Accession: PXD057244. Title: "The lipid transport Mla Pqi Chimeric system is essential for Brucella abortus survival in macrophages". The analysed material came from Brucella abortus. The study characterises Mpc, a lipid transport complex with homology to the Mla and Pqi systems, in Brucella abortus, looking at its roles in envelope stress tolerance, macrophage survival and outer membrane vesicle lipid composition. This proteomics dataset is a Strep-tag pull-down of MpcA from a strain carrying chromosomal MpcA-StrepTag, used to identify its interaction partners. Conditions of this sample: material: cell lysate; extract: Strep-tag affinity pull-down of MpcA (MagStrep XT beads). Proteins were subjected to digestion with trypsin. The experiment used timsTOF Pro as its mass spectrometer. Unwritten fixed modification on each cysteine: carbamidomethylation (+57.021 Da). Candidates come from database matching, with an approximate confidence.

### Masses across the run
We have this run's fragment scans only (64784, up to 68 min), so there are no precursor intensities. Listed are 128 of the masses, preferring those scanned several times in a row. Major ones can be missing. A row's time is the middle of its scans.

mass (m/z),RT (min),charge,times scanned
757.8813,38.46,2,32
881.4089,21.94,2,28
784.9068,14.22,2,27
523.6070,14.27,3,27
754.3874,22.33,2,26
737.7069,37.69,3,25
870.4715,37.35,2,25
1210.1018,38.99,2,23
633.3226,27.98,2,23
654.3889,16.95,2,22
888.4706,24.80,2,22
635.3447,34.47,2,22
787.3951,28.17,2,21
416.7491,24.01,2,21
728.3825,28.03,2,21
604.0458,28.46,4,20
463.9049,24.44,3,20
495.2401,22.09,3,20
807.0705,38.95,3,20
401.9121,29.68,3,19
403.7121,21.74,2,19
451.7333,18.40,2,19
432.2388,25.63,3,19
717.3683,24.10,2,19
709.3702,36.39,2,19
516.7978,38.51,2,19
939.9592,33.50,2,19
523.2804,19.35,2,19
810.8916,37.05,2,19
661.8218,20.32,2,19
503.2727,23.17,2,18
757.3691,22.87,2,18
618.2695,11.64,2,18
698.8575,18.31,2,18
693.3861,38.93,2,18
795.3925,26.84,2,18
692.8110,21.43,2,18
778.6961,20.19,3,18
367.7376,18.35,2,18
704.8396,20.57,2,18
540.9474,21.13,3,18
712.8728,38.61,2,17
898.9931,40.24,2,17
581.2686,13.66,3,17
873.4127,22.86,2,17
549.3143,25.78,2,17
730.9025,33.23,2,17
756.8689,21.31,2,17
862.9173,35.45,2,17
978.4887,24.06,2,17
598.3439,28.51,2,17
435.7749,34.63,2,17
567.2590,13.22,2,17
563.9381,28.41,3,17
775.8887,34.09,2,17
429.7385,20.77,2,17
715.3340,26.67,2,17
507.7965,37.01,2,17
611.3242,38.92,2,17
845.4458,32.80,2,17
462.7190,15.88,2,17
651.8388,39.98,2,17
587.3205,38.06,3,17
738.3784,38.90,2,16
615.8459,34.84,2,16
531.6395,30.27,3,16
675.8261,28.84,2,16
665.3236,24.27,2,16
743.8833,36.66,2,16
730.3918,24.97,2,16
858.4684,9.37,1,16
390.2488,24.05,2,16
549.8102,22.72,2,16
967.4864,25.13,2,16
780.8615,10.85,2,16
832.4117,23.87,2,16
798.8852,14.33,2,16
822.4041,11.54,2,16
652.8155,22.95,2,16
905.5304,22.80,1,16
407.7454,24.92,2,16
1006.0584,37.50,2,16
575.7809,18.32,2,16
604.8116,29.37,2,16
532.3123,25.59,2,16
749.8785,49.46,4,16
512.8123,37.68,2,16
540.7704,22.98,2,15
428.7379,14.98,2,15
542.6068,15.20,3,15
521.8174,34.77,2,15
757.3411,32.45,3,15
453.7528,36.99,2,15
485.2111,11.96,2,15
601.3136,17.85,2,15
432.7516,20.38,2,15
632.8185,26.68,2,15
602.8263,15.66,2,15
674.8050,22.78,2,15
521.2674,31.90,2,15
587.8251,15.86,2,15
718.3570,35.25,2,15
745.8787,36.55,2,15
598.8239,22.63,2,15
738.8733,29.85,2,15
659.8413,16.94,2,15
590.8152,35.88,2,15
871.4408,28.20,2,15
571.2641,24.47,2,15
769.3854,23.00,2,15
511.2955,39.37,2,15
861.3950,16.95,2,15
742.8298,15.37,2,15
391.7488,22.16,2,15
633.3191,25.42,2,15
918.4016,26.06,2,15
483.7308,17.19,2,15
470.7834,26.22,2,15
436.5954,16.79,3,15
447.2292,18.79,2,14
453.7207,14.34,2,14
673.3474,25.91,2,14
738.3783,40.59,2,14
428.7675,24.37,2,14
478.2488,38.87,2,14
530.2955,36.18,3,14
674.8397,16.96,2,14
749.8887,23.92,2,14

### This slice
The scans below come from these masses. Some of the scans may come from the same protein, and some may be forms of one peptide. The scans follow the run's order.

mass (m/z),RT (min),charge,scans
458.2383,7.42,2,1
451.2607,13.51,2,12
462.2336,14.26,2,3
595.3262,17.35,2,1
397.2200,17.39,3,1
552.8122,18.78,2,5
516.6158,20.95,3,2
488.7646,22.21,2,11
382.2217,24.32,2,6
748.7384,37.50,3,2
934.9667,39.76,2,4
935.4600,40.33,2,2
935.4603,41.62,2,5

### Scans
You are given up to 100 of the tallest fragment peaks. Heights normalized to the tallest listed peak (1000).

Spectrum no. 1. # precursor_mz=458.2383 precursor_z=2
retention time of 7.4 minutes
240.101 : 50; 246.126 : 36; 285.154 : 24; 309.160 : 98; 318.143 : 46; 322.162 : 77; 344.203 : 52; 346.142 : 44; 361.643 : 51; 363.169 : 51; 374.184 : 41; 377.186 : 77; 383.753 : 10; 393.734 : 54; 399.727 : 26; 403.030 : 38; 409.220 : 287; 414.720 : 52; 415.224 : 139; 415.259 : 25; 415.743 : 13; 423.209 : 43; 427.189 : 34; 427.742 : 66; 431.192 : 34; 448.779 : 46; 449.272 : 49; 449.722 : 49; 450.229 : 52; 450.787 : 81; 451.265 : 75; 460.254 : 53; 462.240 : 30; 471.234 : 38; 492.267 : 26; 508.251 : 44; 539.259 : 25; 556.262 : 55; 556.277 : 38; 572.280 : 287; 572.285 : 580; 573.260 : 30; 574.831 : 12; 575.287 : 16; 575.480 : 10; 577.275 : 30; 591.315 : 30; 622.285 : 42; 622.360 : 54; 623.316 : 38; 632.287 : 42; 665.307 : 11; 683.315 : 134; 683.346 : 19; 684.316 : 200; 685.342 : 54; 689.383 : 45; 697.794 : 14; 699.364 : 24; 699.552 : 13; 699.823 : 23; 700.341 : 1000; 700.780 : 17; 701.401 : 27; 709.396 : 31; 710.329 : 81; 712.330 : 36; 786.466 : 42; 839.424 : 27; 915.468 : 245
Possible identities:
1. SKQYAYR, 95%
Protein: Large ribosomal subunit protein bL20 (rplT, Q57AE2)
Fragment assignments:
| m/z | ion |
|---|---|
| 363.169 | QYA internal |
| 409.220 | y(3) |
| 414.720 | y(6)++ |
| 449.722 | parent-NH3++ |
| 572.285 | y(4) |
| 683.315 | y(5)-NH3 |
| 700.341 | y(5) |
| 915.468 | parent |

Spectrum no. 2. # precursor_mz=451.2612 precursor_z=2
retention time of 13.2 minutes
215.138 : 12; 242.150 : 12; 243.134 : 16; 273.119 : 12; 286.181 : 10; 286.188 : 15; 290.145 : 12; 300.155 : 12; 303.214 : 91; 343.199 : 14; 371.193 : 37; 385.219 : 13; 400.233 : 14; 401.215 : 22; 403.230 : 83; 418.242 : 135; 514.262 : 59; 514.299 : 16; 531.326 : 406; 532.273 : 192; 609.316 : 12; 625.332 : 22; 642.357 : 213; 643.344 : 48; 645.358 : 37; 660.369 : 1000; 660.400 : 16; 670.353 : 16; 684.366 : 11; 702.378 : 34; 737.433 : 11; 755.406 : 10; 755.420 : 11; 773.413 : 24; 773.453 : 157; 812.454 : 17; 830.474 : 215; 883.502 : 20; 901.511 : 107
Possible identities:
1. AGIEIDRK, 99%
Protein: Large ribosomal subunit protein bL20 (rplT, Q57AE2)
Fragment assignments:
| m/z | ion |
|---|---|
| 215.138 | IE-CO internal |
| 242.150 | b(3) |
| 243.134 | IE internal |
| 286.188 | y(2)-NH3 |
| 300.155 | GIE internal |
| 303.214 | y(2) |
| 343.199 | a(4) |
| 371.193 | b(4) |
| 385.219 | IDR internal |
| 400.233 | y(3)-H2O |
| 401.215 | y(3)-NH3 |
| 418.242 | y(3) |
| 514.262 | EIDR internal |
| 514.299 | y(4)-NH3 |
| 531.326 | y(4) |
| 642.357 | y(5)-H2O |
| 643.344 | y(5)-NH3 |
| 660.369 | y(5) |
| 755.406 | b(7) |
| 773.453 | y(6) |
| 830.474 | y(7) |
| 901.511 | parent |

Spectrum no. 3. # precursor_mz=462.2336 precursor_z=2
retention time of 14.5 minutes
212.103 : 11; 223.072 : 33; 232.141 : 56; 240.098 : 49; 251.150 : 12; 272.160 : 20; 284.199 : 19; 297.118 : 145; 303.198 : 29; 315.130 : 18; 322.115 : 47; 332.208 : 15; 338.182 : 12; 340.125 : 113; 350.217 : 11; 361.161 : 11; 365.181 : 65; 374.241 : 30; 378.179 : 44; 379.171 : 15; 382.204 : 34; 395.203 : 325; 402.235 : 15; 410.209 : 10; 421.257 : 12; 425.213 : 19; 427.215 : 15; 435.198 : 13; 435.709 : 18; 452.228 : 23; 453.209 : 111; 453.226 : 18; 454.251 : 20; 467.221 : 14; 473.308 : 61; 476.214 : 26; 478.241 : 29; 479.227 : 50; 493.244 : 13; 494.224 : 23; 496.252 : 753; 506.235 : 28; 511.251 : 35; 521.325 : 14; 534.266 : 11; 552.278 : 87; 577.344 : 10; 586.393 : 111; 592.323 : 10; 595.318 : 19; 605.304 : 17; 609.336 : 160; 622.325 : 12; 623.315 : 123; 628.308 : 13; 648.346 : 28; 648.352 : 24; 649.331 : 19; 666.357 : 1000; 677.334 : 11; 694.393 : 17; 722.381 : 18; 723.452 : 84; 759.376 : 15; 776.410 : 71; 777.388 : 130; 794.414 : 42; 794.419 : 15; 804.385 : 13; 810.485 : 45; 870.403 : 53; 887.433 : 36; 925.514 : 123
Possible identities:
1. EQGLTYGR, 99%
Protein: Large ribosomal subunit protein bL20 (rplT, Q57AE2)
Fragment assignments:
| m/z | ion |
|---|---|
| 232.141 | y(2) |
| 240.098 | b(2)-H2O |
| 272.160 | GLT internal |
| 297.118 | b(3)-H2O |
| 315.130 | b(3) |
| 378.179 | y(3)-NH3 |
| 395.203 | y(3) |
| 410.209 | b(4)-H2O |
| 453.226 | parent-H2O++ |
| 478.241 | y(4)-H2O |
| 479.227 | y(4)-NH3 |
| 496.252 | y(4) |
| 511.251 | b(5)-H2O |
| 609.336 | y(5) |
| 648.346 | y(6)-H2O |
| 649.331 | y(6)-NH3 |
| 666.357 | y(6) |
| 776.410 | y(7)-H2O |
| 777.388 | y(7)-NH3 |
| 794.414 | y(7) |

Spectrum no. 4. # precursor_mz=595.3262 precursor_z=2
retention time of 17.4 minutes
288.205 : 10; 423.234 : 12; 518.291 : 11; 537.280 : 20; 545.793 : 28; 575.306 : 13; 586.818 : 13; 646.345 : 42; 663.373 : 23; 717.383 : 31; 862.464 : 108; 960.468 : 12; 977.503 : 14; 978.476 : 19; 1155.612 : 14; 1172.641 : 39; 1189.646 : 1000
Possible identities:
1. VLDQAAGFRGR, 90%
Protein: Large ribosomal subunit protein bL20 (rplT, Q57AE2)
Fragment assignments:
| m/z | ion |
|---|---|
| 518.291 | y(4)-NH3 |
| 537.280 | y(10)-NH3++ |
| 545.793 | y(10)++ |
| 575.306 | y(5)-NH3 |
| 586.818 | parent-NH3++ |
| 646.345 | y(6)-NH3 |
| 663.373 | y(6) |
| 717.383 | y(7)-NH3 |
| 862.464 | y(8) |
| 960.468 | y(9)-NH3 |
| 977.503 | y(9) |
| 1189.646 | parent |

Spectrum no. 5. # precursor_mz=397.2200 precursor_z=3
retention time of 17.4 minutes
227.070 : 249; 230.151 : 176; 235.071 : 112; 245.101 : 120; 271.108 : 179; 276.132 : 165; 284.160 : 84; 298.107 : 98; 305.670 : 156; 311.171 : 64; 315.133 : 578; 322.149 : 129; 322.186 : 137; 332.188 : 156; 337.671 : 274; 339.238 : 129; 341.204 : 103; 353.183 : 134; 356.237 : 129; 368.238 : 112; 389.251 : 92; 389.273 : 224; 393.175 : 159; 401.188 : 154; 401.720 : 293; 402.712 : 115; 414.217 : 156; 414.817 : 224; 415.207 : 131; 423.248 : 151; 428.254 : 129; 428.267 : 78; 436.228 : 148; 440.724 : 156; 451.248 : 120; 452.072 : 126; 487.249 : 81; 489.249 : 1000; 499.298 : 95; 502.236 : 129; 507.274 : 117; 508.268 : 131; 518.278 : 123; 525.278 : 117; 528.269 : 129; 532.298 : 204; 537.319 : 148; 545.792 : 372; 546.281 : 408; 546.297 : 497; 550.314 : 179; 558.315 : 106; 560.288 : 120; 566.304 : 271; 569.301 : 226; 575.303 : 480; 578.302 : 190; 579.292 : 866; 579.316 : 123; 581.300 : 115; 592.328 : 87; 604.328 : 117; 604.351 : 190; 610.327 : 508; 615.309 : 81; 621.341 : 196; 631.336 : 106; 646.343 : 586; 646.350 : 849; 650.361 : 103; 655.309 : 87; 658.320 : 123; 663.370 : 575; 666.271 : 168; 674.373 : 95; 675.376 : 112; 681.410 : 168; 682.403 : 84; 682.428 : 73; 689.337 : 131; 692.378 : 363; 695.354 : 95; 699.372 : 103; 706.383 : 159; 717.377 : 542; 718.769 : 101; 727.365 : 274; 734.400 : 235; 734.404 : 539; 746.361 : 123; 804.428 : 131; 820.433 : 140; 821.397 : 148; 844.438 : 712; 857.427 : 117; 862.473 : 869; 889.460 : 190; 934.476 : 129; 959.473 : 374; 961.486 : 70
Same neutral mass as scan 4, in a different charge state and at about the same time. Recurring here: that scan's y(6), y(8) and y(10)++.
Possible identities:
1. VLDQAAGFRGR, 99%
Protein: Large ribosomal subunit protein bL20 (rplT, Q57AE2)
Fragment assignments:
| m/z | ion |
|---|---|
| 276.132 | AGF internal |
| 332.188 | y(6)++ |
| 489.249 | y(9)++ |
| 508.268 | b(10)++ |
| 518.278 | y(4)-NH3 |
| 545.792 | y(10)++ |
| 546.297 | y(10)++ iso1 |
| 575.303 | y(5)-NH3 |
| 581.300 | b(6)-NH3 |
| 592.328 | y(5) |
| 646.343 | y(6)-NH3 |
| 663.370 | y(6) |
| 717.377 | y(7)-NH3 |
| 734.404 | y(7) |
| 862.473 | y(8) |
| 959.473 | y(9)-H2O |

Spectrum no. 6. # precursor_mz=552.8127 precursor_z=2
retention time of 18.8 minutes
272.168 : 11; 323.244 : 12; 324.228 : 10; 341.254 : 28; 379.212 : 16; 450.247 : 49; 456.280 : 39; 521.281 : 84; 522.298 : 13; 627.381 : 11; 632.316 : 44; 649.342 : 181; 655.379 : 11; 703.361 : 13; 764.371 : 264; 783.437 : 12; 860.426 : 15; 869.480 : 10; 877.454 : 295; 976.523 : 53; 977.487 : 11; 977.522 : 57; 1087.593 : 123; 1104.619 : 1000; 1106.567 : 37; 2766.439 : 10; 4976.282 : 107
Possible identities:
1. KVLDQAAGFR, 99%
Protein: Large ribosomal subunit protein bL20 (rplT, Q57AE2)
Fragment assignments:
| m/z | ion |
|---|---|
| 323.244 | b(3)-H2O |
| 324.228 | b(3)-NH3 |
| 341.254 | b(3) |
| 379.212 | y(3) |
| 450.247 | y(4) |
| 456.280 | b(4) |
| 521.281 | y(5) |
| 627.381 | a(6) |
| 632.316 | y(6)-NH3 |
| 649.342 | y(6) |
| 655.379 | b(6) |
| 764.371 | y(7) |
| 783.437 | b(8) |
| 860.426 | y(8)-NH3 |
| 877.454 | y(8) |
| 976.523 | y(9) |
| 977.522 | y(9) iso1 |
| 1104.619 | parent |

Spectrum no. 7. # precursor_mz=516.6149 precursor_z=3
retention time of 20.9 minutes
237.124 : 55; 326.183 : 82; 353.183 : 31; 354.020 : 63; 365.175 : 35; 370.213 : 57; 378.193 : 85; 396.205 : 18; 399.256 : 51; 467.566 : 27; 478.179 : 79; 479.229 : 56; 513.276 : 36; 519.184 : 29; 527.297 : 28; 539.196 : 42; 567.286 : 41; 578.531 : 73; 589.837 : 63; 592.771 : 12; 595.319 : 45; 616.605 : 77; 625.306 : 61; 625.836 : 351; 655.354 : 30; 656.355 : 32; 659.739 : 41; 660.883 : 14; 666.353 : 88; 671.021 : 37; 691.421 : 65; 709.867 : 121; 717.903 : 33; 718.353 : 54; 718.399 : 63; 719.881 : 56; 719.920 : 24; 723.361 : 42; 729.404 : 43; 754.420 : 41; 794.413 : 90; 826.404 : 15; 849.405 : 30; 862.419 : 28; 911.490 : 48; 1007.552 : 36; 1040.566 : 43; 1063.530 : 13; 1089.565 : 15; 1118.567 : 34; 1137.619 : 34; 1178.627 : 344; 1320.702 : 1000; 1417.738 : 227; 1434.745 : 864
Possible identities:
1. INAAVREQGLTYGR, 90%
Protein: Large ribosomal subunit protein bL20 (rplT, Q57AE2)
Fragment assignments:
| m/z | ion |
|---|---|
| 353.183 | b(4)-NH3 |
| 479.229 | y(4)-NH3 |
| 513.276 | VREQ internal |
| 666.353 | y(6) |
| 754.420 | b(7) |
| 794.413 | y(7) |
| 1178.627 | y(10) |
| 1320.702 | y(12) |
| 1434.745 | y(13) |

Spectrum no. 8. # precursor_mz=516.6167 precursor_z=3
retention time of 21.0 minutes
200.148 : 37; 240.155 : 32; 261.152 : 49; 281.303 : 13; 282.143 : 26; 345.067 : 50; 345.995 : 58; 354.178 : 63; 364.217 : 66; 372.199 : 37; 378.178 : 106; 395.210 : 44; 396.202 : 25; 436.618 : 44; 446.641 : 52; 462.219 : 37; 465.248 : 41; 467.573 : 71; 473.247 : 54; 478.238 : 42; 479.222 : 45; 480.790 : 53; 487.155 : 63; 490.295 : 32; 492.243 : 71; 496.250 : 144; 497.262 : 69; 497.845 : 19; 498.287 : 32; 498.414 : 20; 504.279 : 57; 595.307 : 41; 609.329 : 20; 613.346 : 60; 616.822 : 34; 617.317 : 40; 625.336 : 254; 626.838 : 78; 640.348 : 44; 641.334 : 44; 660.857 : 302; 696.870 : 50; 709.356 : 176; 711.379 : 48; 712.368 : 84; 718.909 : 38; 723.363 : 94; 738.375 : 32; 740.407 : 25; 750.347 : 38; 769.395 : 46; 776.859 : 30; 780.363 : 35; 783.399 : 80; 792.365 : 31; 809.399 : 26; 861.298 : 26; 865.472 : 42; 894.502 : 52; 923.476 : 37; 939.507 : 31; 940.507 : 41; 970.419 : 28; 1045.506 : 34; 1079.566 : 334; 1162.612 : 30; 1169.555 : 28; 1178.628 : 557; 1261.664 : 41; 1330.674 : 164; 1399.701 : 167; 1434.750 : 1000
Against scan 3, this peptide measures about 624.38 Da heavier. The peaks in common include that scan's y(3), y(4) and y(5). Shifted by that mass: scan 3's b(3) to 939.507 (b(9) here).
Possible identities:
1. INAAVREQGLTYGR, 99%
Protein: Large ribosomal subunit protein bL20 (rplT, Q57AE2)
Fragment assignments:
| m/z | ion |
|---|---|
| 282.143 | b(3)-NH3 |
| 378.178 | y(3)-NH3 |
| 395.210 | y(3) |
| 478.238 | y(4)-H2O |
| 479.222 | y(4)-NH3 |
| 496.250 | y(4) |
| 609.329 | y(5) |
| 616.822 | y(11)-NH3++ |
| 625.336 | y(11)++ |
| 660.857 | y(12)++ |
| 709.356 | y(13)-NH3++ |
| 923.476 | y(8) |
| 939.507 | b(9) |
| 1079.566 | y(9) |
| 1178.628 | y(10) |
| 1434.750 | y(13) |

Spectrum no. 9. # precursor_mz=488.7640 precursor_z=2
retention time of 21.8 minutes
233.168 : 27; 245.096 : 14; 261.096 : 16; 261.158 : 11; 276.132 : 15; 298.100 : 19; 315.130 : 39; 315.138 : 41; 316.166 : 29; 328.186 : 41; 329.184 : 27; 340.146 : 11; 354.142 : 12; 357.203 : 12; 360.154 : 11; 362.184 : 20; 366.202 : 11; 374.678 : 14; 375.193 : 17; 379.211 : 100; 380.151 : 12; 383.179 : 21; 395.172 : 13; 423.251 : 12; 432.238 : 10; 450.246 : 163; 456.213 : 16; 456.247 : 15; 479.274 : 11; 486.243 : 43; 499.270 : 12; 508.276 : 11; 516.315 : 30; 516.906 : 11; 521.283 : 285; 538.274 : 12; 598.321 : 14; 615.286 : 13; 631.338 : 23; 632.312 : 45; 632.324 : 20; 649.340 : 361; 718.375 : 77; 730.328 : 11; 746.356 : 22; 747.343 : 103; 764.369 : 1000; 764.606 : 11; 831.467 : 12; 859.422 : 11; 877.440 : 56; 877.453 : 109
Against scan 6, the neutral mass is about 128.10 Da lighter. The peaks in common include scan 6's y(3), y(4), y(5), y(6), y(7) and y(8). Moved by the same mass: that scan's b(4) to 328.186 (b(3) here).
Possible identities:
1. VLDQAAGFR, 99%
Protein: Large ribosomal subunit protein bL20 (rplT, Q57AE2)
Fragment assignments:
| m/z | ion |
|---|---|
| 276.132 | AGF internal |
| 315.130 | DQA internal |
| 328.186 | b(3) |
| 362.184 | y(3)-NH3 |
| 379.211 | y(3) |
| 432.238 | y(4)-H2O |
| 450.246 | y(4) |
| 456.247 | b(4) |
| 521.283 | y(5) |
| 598.321 | b(6) |
| 632.312 | y(6)-NH3 |
| 649.340 | y(6) |
| 746.356 | y(7)-H2O |
| 747.343 | y(7)-NH3 |
| 764.369 | y(7) |
| 877.453 | y(8) |

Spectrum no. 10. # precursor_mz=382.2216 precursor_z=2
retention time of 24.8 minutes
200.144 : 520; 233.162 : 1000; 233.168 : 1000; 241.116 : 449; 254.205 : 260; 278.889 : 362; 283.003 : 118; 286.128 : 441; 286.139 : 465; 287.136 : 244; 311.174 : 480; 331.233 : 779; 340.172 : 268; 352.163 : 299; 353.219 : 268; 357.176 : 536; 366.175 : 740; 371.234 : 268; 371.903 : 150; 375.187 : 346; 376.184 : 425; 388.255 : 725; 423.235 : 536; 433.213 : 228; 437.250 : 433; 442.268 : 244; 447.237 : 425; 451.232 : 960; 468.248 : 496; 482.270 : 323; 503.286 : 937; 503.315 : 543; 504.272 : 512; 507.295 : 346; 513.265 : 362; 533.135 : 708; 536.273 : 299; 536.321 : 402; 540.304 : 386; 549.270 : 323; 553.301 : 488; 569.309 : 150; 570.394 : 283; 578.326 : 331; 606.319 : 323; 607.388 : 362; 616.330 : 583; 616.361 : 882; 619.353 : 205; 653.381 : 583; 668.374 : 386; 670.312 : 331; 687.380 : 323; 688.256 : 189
Possible identities:
1. FIDGLAK, 95%
Protein: Large ribosomal subunit protein bL20 (rplT, Q57AE2)
Fragment assignments:
| m/z | ion |
|---|---|
| 233.162 | a(2) |
| 286.139 | IDG internal |
| 331.233 | y(3) |
| 357.176 | DGLA internal |
| 371.234 | y(4)-NH3 |
| 376.184 | b(3) |
| 388.255 | y(4) |
| 433.213 | b(4) |
| 503.286 | y(5) |
| 616.361 | y(6) |

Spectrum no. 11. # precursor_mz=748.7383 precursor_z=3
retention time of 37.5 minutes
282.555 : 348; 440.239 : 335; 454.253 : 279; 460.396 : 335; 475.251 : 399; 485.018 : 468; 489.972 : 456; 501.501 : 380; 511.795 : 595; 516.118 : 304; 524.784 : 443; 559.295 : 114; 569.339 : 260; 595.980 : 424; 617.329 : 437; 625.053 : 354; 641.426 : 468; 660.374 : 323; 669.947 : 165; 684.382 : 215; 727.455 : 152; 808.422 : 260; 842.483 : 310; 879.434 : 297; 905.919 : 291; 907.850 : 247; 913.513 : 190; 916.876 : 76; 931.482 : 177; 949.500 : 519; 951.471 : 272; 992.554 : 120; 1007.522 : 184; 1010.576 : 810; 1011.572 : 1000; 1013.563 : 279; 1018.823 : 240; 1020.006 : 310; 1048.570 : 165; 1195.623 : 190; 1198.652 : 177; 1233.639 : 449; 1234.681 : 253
Possible identities:
1. AAGHPIISMAVGQPADSAPVVVR selected as M+1, 90%
Protein: aspartate transaminase (BruAb1_0922, Q57DJ8)
Fragment assignments:
| m/z | ion |
|---|---|
| 475.251 | b(10)++ |
| 524.784 | b(11)++ |
| 617.329 | b(13)++ |
| 660.374 | b(7) |
| 727.455 | y(7) |
| 842.483 | y(8) |
| 913.513 | y(9) |
| 931.482 | b(10)-H2O |
| 949.500 | b(10) |
| 992.554 | y(10)-H2O |
| 1010.576 | y(10) |
| 1011.572 | y(10) iso1 |
| 1013.563 | y(20)-H2O++ |
| 1048.570 | b(11) |
| 1195.623 | y(12) |
| 1233.639 | b(13) |

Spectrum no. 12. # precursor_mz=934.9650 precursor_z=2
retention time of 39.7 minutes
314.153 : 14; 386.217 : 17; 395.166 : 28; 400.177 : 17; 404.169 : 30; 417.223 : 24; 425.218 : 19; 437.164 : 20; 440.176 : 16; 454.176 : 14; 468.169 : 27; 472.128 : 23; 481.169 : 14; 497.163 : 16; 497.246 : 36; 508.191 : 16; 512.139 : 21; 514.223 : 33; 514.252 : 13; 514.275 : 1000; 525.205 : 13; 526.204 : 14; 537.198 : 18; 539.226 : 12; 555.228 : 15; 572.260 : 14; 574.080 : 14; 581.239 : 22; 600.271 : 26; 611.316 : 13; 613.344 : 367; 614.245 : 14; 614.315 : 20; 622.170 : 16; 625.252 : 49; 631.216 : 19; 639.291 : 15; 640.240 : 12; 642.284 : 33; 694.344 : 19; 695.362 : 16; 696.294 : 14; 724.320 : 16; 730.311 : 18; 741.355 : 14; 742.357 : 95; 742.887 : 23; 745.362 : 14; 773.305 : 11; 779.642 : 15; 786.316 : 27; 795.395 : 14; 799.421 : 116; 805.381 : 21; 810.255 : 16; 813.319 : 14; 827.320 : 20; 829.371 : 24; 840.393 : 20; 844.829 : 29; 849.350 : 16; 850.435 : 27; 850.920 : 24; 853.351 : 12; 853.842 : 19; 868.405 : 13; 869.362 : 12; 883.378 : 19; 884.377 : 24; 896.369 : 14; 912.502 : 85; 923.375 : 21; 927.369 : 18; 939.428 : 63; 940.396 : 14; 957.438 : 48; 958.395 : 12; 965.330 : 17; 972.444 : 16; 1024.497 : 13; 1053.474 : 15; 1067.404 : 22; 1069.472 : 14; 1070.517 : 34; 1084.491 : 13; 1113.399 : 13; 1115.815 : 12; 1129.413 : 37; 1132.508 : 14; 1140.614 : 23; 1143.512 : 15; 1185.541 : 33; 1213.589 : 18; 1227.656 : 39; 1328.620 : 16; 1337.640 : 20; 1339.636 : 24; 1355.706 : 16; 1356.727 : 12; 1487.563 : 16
Possible identities:
1. AVNDNGASDILWVPGANR, 99%
Protein: Corrinoid adenosyltransferase (BruAb1_1951, Q57AS9)
Fragment assignments:
| m/z | ion |
|---|---|
| 400.177 | b(4) |
| 417.223 | y(4) |
| 497.246 | y(5)-NH3 |
| 514.223 | b(5) |
| 514.275 | y(5) |
| 613.344 | y(6) |
| 625.252 | b(7)-NH3 |
| 642.284 | b(7) |
| 799.421 | y(7) |
| 827.320 | b(9)-NH3 |
| 912.502 | y(8) |
| 939.428 | b(10)-H2O |
| 940.396 | b(10)-NH3 |
| 957.438 | b(10) |
| 1053.474 | b(11)-NH3 |
| 1070.517 | b(11) |
| 1140.614 | y(10) |
| 1227.656 | y(11) |
| 1337.640 | b(13)-H2O |
| 1355.706 | y(13) |
Likely interfering peptide: KDAAPAGMPGGMGGMGGM(+15.99)DF (2+, m/z 935.88): b(7) 611.316, b(8) 742.357, b(12) 1084.491, y(12) 1129.413

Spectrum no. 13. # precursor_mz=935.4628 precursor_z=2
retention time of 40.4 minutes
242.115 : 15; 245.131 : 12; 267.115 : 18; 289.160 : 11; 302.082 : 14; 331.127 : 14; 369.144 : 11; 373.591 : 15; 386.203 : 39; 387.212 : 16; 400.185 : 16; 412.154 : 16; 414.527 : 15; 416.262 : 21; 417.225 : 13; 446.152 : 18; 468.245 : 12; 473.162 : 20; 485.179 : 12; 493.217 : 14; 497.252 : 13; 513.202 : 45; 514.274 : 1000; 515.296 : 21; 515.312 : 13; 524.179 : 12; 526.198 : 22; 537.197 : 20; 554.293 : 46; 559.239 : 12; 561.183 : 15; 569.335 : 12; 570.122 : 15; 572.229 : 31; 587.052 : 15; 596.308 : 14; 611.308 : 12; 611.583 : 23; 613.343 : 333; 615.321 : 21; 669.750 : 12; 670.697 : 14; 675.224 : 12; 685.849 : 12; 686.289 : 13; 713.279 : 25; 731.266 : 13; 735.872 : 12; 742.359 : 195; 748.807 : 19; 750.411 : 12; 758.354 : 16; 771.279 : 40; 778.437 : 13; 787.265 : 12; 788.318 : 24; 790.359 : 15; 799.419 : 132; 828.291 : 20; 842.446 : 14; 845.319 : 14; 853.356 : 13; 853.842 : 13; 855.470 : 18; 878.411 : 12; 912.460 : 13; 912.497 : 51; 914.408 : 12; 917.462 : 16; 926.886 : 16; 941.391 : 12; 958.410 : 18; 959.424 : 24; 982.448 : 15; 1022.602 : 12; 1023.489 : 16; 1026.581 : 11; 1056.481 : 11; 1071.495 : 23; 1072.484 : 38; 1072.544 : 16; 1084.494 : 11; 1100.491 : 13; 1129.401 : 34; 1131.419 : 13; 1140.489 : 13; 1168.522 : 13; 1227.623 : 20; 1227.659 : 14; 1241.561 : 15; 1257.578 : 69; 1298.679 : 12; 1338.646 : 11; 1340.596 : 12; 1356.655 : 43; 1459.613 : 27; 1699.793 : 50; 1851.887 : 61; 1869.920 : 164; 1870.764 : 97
Compared with scan 12, the neutral mass is about 1.00 Da heavier. Recurring here: that scan's b(4), y(4), y(5), y(6), y(7), y(8) and y(11). Moved by the same mass: that scan's b(11) to 1071.495.
Possible identities:
1. AVNDN(+0.98)GASDILWVPGANR, 95%
Protein: Corrinoid adenosyltransferase (BruAb1_1951, Q57AS9)
Fragment assignments:
| m/z | ion |
|---|---|
| 289.160 | y(2) |
| 331.127 | N(+0.98)GAS internal |
| 400.185 | b(4) |
| 417.225 | y(4) |
| 497.252 | y(5)-NH3 |
| 514.274 | y(5) |
| 572.229 | b(6) |
| 596.308 | y(6)-NH3 |
| 613.343 | y(6) |
| 713.279 | b(8)-NH3 |
| 735.872 | y(14)++ |
| 799.419 | y(7) |
| 828.291 | b(9)-NH3 |
| 845.319 | b(9) |
| 912.497 | y(8) |
| 941.391 | b(10)-NH3 |
| 958.410 | b(10) |
| 1071.495 | b(11) |
| 1227.659 | y(11) |
| 1257.578 | b(12) |
| 1298.679 | y(12) |
| 1338.646 | b(13)-H2O |
| 1356.655 | b(13) |
| 1699.793 | y(16) |
| 1869.920 | parent |

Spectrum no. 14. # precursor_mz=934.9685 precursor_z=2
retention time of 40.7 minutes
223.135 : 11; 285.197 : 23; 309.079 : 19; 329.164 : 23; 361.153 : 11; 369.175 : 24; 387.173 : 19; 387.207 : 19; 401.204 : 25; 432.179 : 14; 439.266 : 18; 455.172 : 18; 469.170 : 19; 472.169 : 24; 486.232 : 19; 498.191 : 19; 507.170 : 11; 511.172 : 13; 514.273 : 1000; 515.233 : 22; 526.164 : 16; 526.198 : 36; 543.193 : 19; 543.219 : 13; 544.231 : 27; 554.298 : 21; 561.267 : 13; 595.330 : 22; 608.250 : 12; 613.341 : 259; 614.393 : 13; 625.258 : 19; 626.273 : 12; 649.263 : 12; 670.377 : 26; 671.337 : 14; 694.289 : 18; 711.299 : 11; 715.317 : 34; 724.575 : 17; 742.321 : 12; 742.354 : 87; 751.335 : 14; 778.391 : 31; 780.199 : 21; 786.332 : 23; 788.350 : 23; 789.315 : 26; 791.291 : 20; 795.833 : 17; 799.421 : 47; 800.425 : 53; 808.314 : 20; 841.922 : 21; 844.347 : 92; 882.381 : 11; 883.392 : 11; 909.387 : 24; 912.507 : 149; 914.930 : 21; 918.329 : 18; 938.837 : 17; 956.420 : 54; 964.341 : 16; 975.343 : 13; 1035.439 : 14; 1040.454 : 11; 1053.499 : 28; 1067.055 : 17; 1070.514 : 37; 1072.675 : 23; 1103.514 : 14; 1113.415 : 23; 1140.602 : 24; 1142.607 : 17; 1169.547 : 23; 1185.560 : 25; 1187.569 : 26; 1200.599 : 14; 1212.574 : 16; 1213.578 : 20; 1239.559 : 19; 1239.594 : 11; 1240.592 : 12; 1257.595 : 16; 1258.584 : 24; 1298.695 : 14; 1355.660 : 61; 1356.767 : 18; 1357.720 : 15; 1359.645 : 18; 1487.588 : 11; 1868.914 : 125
Same precursor as scan 12. Shared peaks include that scan's b(11), y(5), y(6), y(7) and y(8).
Possible identities:
1. AVNDNGASDILWVPGANR, 90%
Protein: Corrinoid adenosyltransferase (BruAb1_1951, Q57AS9)
Fragment assignments:
| m/z | ion |
|---|---|
| 514.273 | y(5) |
| 613.341 | y(6) |
| 625.258 | b(7)-NH3 |
| 711.299 | b(8)-H2O |
| 799.421 | y(7) |
| 844.347 | b(9) |
| 912.507 | y(8) |
| 1070.514 | b(11) |
| 1239.559 | b(12)-NH3 |
| 1298.695 | y(12) |
| 1355.660 | b(13) |
Likely interfering peptide: KDAAPAGMPGGMGGM(+15.99)GGMDF (2+, m/z 935.88): y(5) 526.198, b(6) 554.298, b(8) 742.354, y(10) 975.343

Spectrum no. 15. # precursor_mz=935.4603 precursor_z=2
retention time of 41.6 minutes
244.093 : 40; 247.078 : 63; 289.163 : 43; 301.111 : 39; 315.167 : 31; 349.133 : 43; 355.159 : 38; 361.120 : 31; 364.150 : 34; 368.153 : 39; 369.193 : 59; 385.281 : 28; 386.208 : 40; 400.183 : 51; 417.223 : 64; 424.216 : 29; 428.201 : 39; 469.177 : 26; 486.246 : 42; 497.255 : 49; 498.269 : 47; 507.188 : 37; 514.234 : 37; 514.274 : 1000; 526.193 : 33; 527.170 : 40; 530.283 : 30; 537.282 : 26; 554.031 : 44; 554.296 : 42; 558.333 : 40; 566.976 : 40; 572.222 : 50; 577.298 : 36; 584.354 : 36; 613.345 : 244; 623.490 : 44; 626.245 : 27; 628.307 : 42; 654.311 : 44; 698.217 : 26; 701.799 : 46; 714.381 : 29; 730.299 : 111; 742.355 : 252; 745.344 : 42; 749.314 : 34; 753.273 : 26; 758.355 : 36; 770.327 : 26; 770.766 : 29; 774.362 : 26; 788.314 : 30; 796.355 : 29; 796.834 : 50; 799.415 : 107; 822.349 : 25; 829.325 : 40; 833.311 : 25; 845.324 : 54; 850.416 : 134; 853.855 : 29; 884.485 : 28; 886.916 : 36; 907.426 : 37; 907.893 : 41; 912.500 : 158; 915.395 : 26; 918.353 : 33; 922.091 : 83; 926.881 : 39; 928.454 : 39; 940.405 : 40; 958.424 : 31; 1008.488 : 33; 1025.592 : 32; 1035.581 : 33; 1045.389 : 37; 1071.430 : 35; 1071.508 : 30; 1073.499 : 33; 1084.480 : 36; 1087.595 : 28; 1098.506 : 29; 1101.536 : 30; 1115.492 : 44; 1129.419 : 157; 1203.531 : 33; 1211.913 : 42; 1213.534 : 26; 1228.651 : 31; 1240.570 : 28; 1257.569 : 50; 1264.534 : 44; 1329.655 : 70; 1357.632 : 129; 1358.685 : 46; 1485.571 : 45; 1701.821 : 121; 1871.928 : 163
The same precursor as scan 13. Recurring here: scan 13's b(11), b(12), y(2), y(4), y(5), y(6), y(7) and y(8).
Possible identities:
1. AVNDN(+0.98)GASDILWVPGANR, 90%
Protein: Corrinoid adenosyltransferase (BruAb1_1951, Q57AS9)
Fragment assignments:
| m/z | ion |
|---|---|
| 244.093 | N(+0.98)GA internal |
| 289.163 | y(2) |
| 400.183 | b(4) |
| 417.223 | y(4) |
| 497.255 | y(5)-NH3 |
| 514.274 | y(5) |
| 572.222 | b(6) |
| 613.345 | y(6) |
| 626.245 | b(7)-NH3 |
| 730.299 | b(8) |
| 799.415 | y(7) |
| 845.324 | b(9) |
| 850.416 | y(16)++ |
| 912.500 | y(8) |
| 940.405 | b(10)-H2O |
| 958.424 | b(10) |
| 1025.592 | y(9) |
| 1071.508 | b(11) |
| 1240.570 | b(12)-NH3 |
| 1257.569 | b(12) |

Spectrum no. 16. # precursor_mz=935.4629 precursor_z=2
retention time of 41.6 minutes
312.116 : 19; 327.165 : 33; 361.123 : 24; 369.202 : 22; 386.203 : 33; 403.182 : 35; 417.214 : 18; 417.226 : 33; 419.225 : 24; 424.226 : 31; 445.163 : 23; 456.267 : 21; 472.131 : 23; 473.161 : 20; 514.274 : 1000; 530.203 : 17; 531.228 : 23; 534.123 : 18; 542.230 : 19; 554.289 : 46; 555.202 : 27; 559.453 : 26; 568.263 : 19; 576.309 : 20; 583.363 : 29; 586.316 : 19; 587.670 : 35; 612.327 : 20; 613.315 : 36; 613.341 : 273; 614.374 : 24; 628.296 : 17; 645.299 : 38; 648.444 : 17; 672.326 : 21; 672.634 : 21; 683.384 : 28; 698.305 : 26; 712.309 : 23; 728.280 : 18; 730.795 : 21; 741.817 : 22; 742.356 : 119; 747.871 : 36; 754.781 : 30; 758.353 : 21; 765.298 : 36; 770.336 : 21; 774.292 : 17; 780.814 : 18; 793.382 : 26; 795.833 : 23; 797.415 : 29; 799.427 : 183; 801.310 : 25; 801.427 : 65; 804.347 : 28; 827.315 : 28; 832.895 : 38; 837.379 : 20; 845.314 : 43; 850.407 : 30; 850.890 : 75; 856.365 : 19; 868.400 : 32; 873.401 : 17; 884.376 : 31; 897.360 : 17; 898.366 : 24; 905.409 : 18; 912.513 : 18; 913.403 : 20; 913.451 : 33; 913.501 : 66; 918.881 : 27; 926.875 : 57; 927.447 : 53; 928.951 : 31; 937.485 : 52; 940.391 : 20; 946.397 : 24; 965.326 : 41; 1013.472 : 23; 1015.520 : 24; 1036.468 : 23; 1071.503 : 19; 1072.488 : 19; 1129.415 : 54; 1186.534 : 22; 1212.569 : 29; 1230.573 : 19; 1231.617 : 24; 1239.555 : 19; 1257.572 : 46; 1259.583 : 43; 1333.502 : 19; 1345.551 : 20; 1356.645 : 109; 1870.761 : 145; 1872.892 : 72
Same precursor as scan 13. The peaks in common include scan 13's b(11), b(12), b(13), y(4), y(5), y(6), y(7) and y(8).
Possible identities:
1. AVNDN(+0.98)GASDILWVPGANR, 75%
2. AVN(+0.98)DNGASDILWVPGANR, 15%
Protein: Corrinoid adenosyltransferase (BruAb1_1951, Q57AS9)
Fragment assignments (first sequence):
| m/z | ion |
|---|---|
| 417.226 | y(4) |
| 514.274 | y(5) |
| 555.202 | b(6)-NH3 |
| 613.341 | y(6) |
| 793.382 | y(15)++ |
| 799.427 | y(7) |
| 827.315 | b(9)-H2O |
| 845.314 | b(9) |
| 850.407 | y(16)++ |
| 912.513 | y(8) |
| 940.391 | b(10)-H2O |
| 1071.503 | b(11) |
| 1239.555 | b(12)-H2O |
| 1257.572 | b(12) |
| 1356.645 | b(13) |

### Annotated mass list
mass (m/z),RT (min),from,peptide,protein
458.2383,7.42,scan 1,SKQYAYR,rplT
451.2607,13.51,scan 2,AGIEIDRK,rplT
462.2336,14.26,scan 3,EQGLTYGR,rplT
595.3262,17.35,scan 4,VLDQAAGFRGR,rplT
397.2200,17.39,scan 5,VLDQAAGFRGR,rplT
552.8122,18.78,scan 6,KVLDQAAGFR,rplT
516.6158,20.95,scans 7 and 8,INAAVREQGLTYGR,rplT
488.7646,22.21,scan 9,VLDQAAGFR,rplT
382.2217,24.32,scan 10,FIDGLAK,rplT
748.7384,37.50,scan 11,AAGHPIISMAVGQPADSAPVVVR selected as M+1,aspartate transaminase (Q57DJ8)
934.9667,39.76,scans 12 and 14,AVNDNGASDILWVPGANR,Corrinoid adenosyltransferase (Q57AS9)
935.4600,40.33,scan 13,AVNDN(+0.98)GASDILWVPGANR,Corrinoid adenosyltransferase (Q57AS9)
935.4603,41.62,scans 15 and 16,AVNDN(+0.98)GASDILWVPGANR,Corrinoid adenosyltransferase (Q57AS9)

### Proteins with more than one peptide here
- Scans 1, 2, 3, 4, 5, 6, 7, 8, 9 and 10: 8 peptides of Large ribosomal subunit protein bL20 (rplT, Q57AE2). These scans cover residues 16-27, 42-48 and 65-93 of its 134 residues.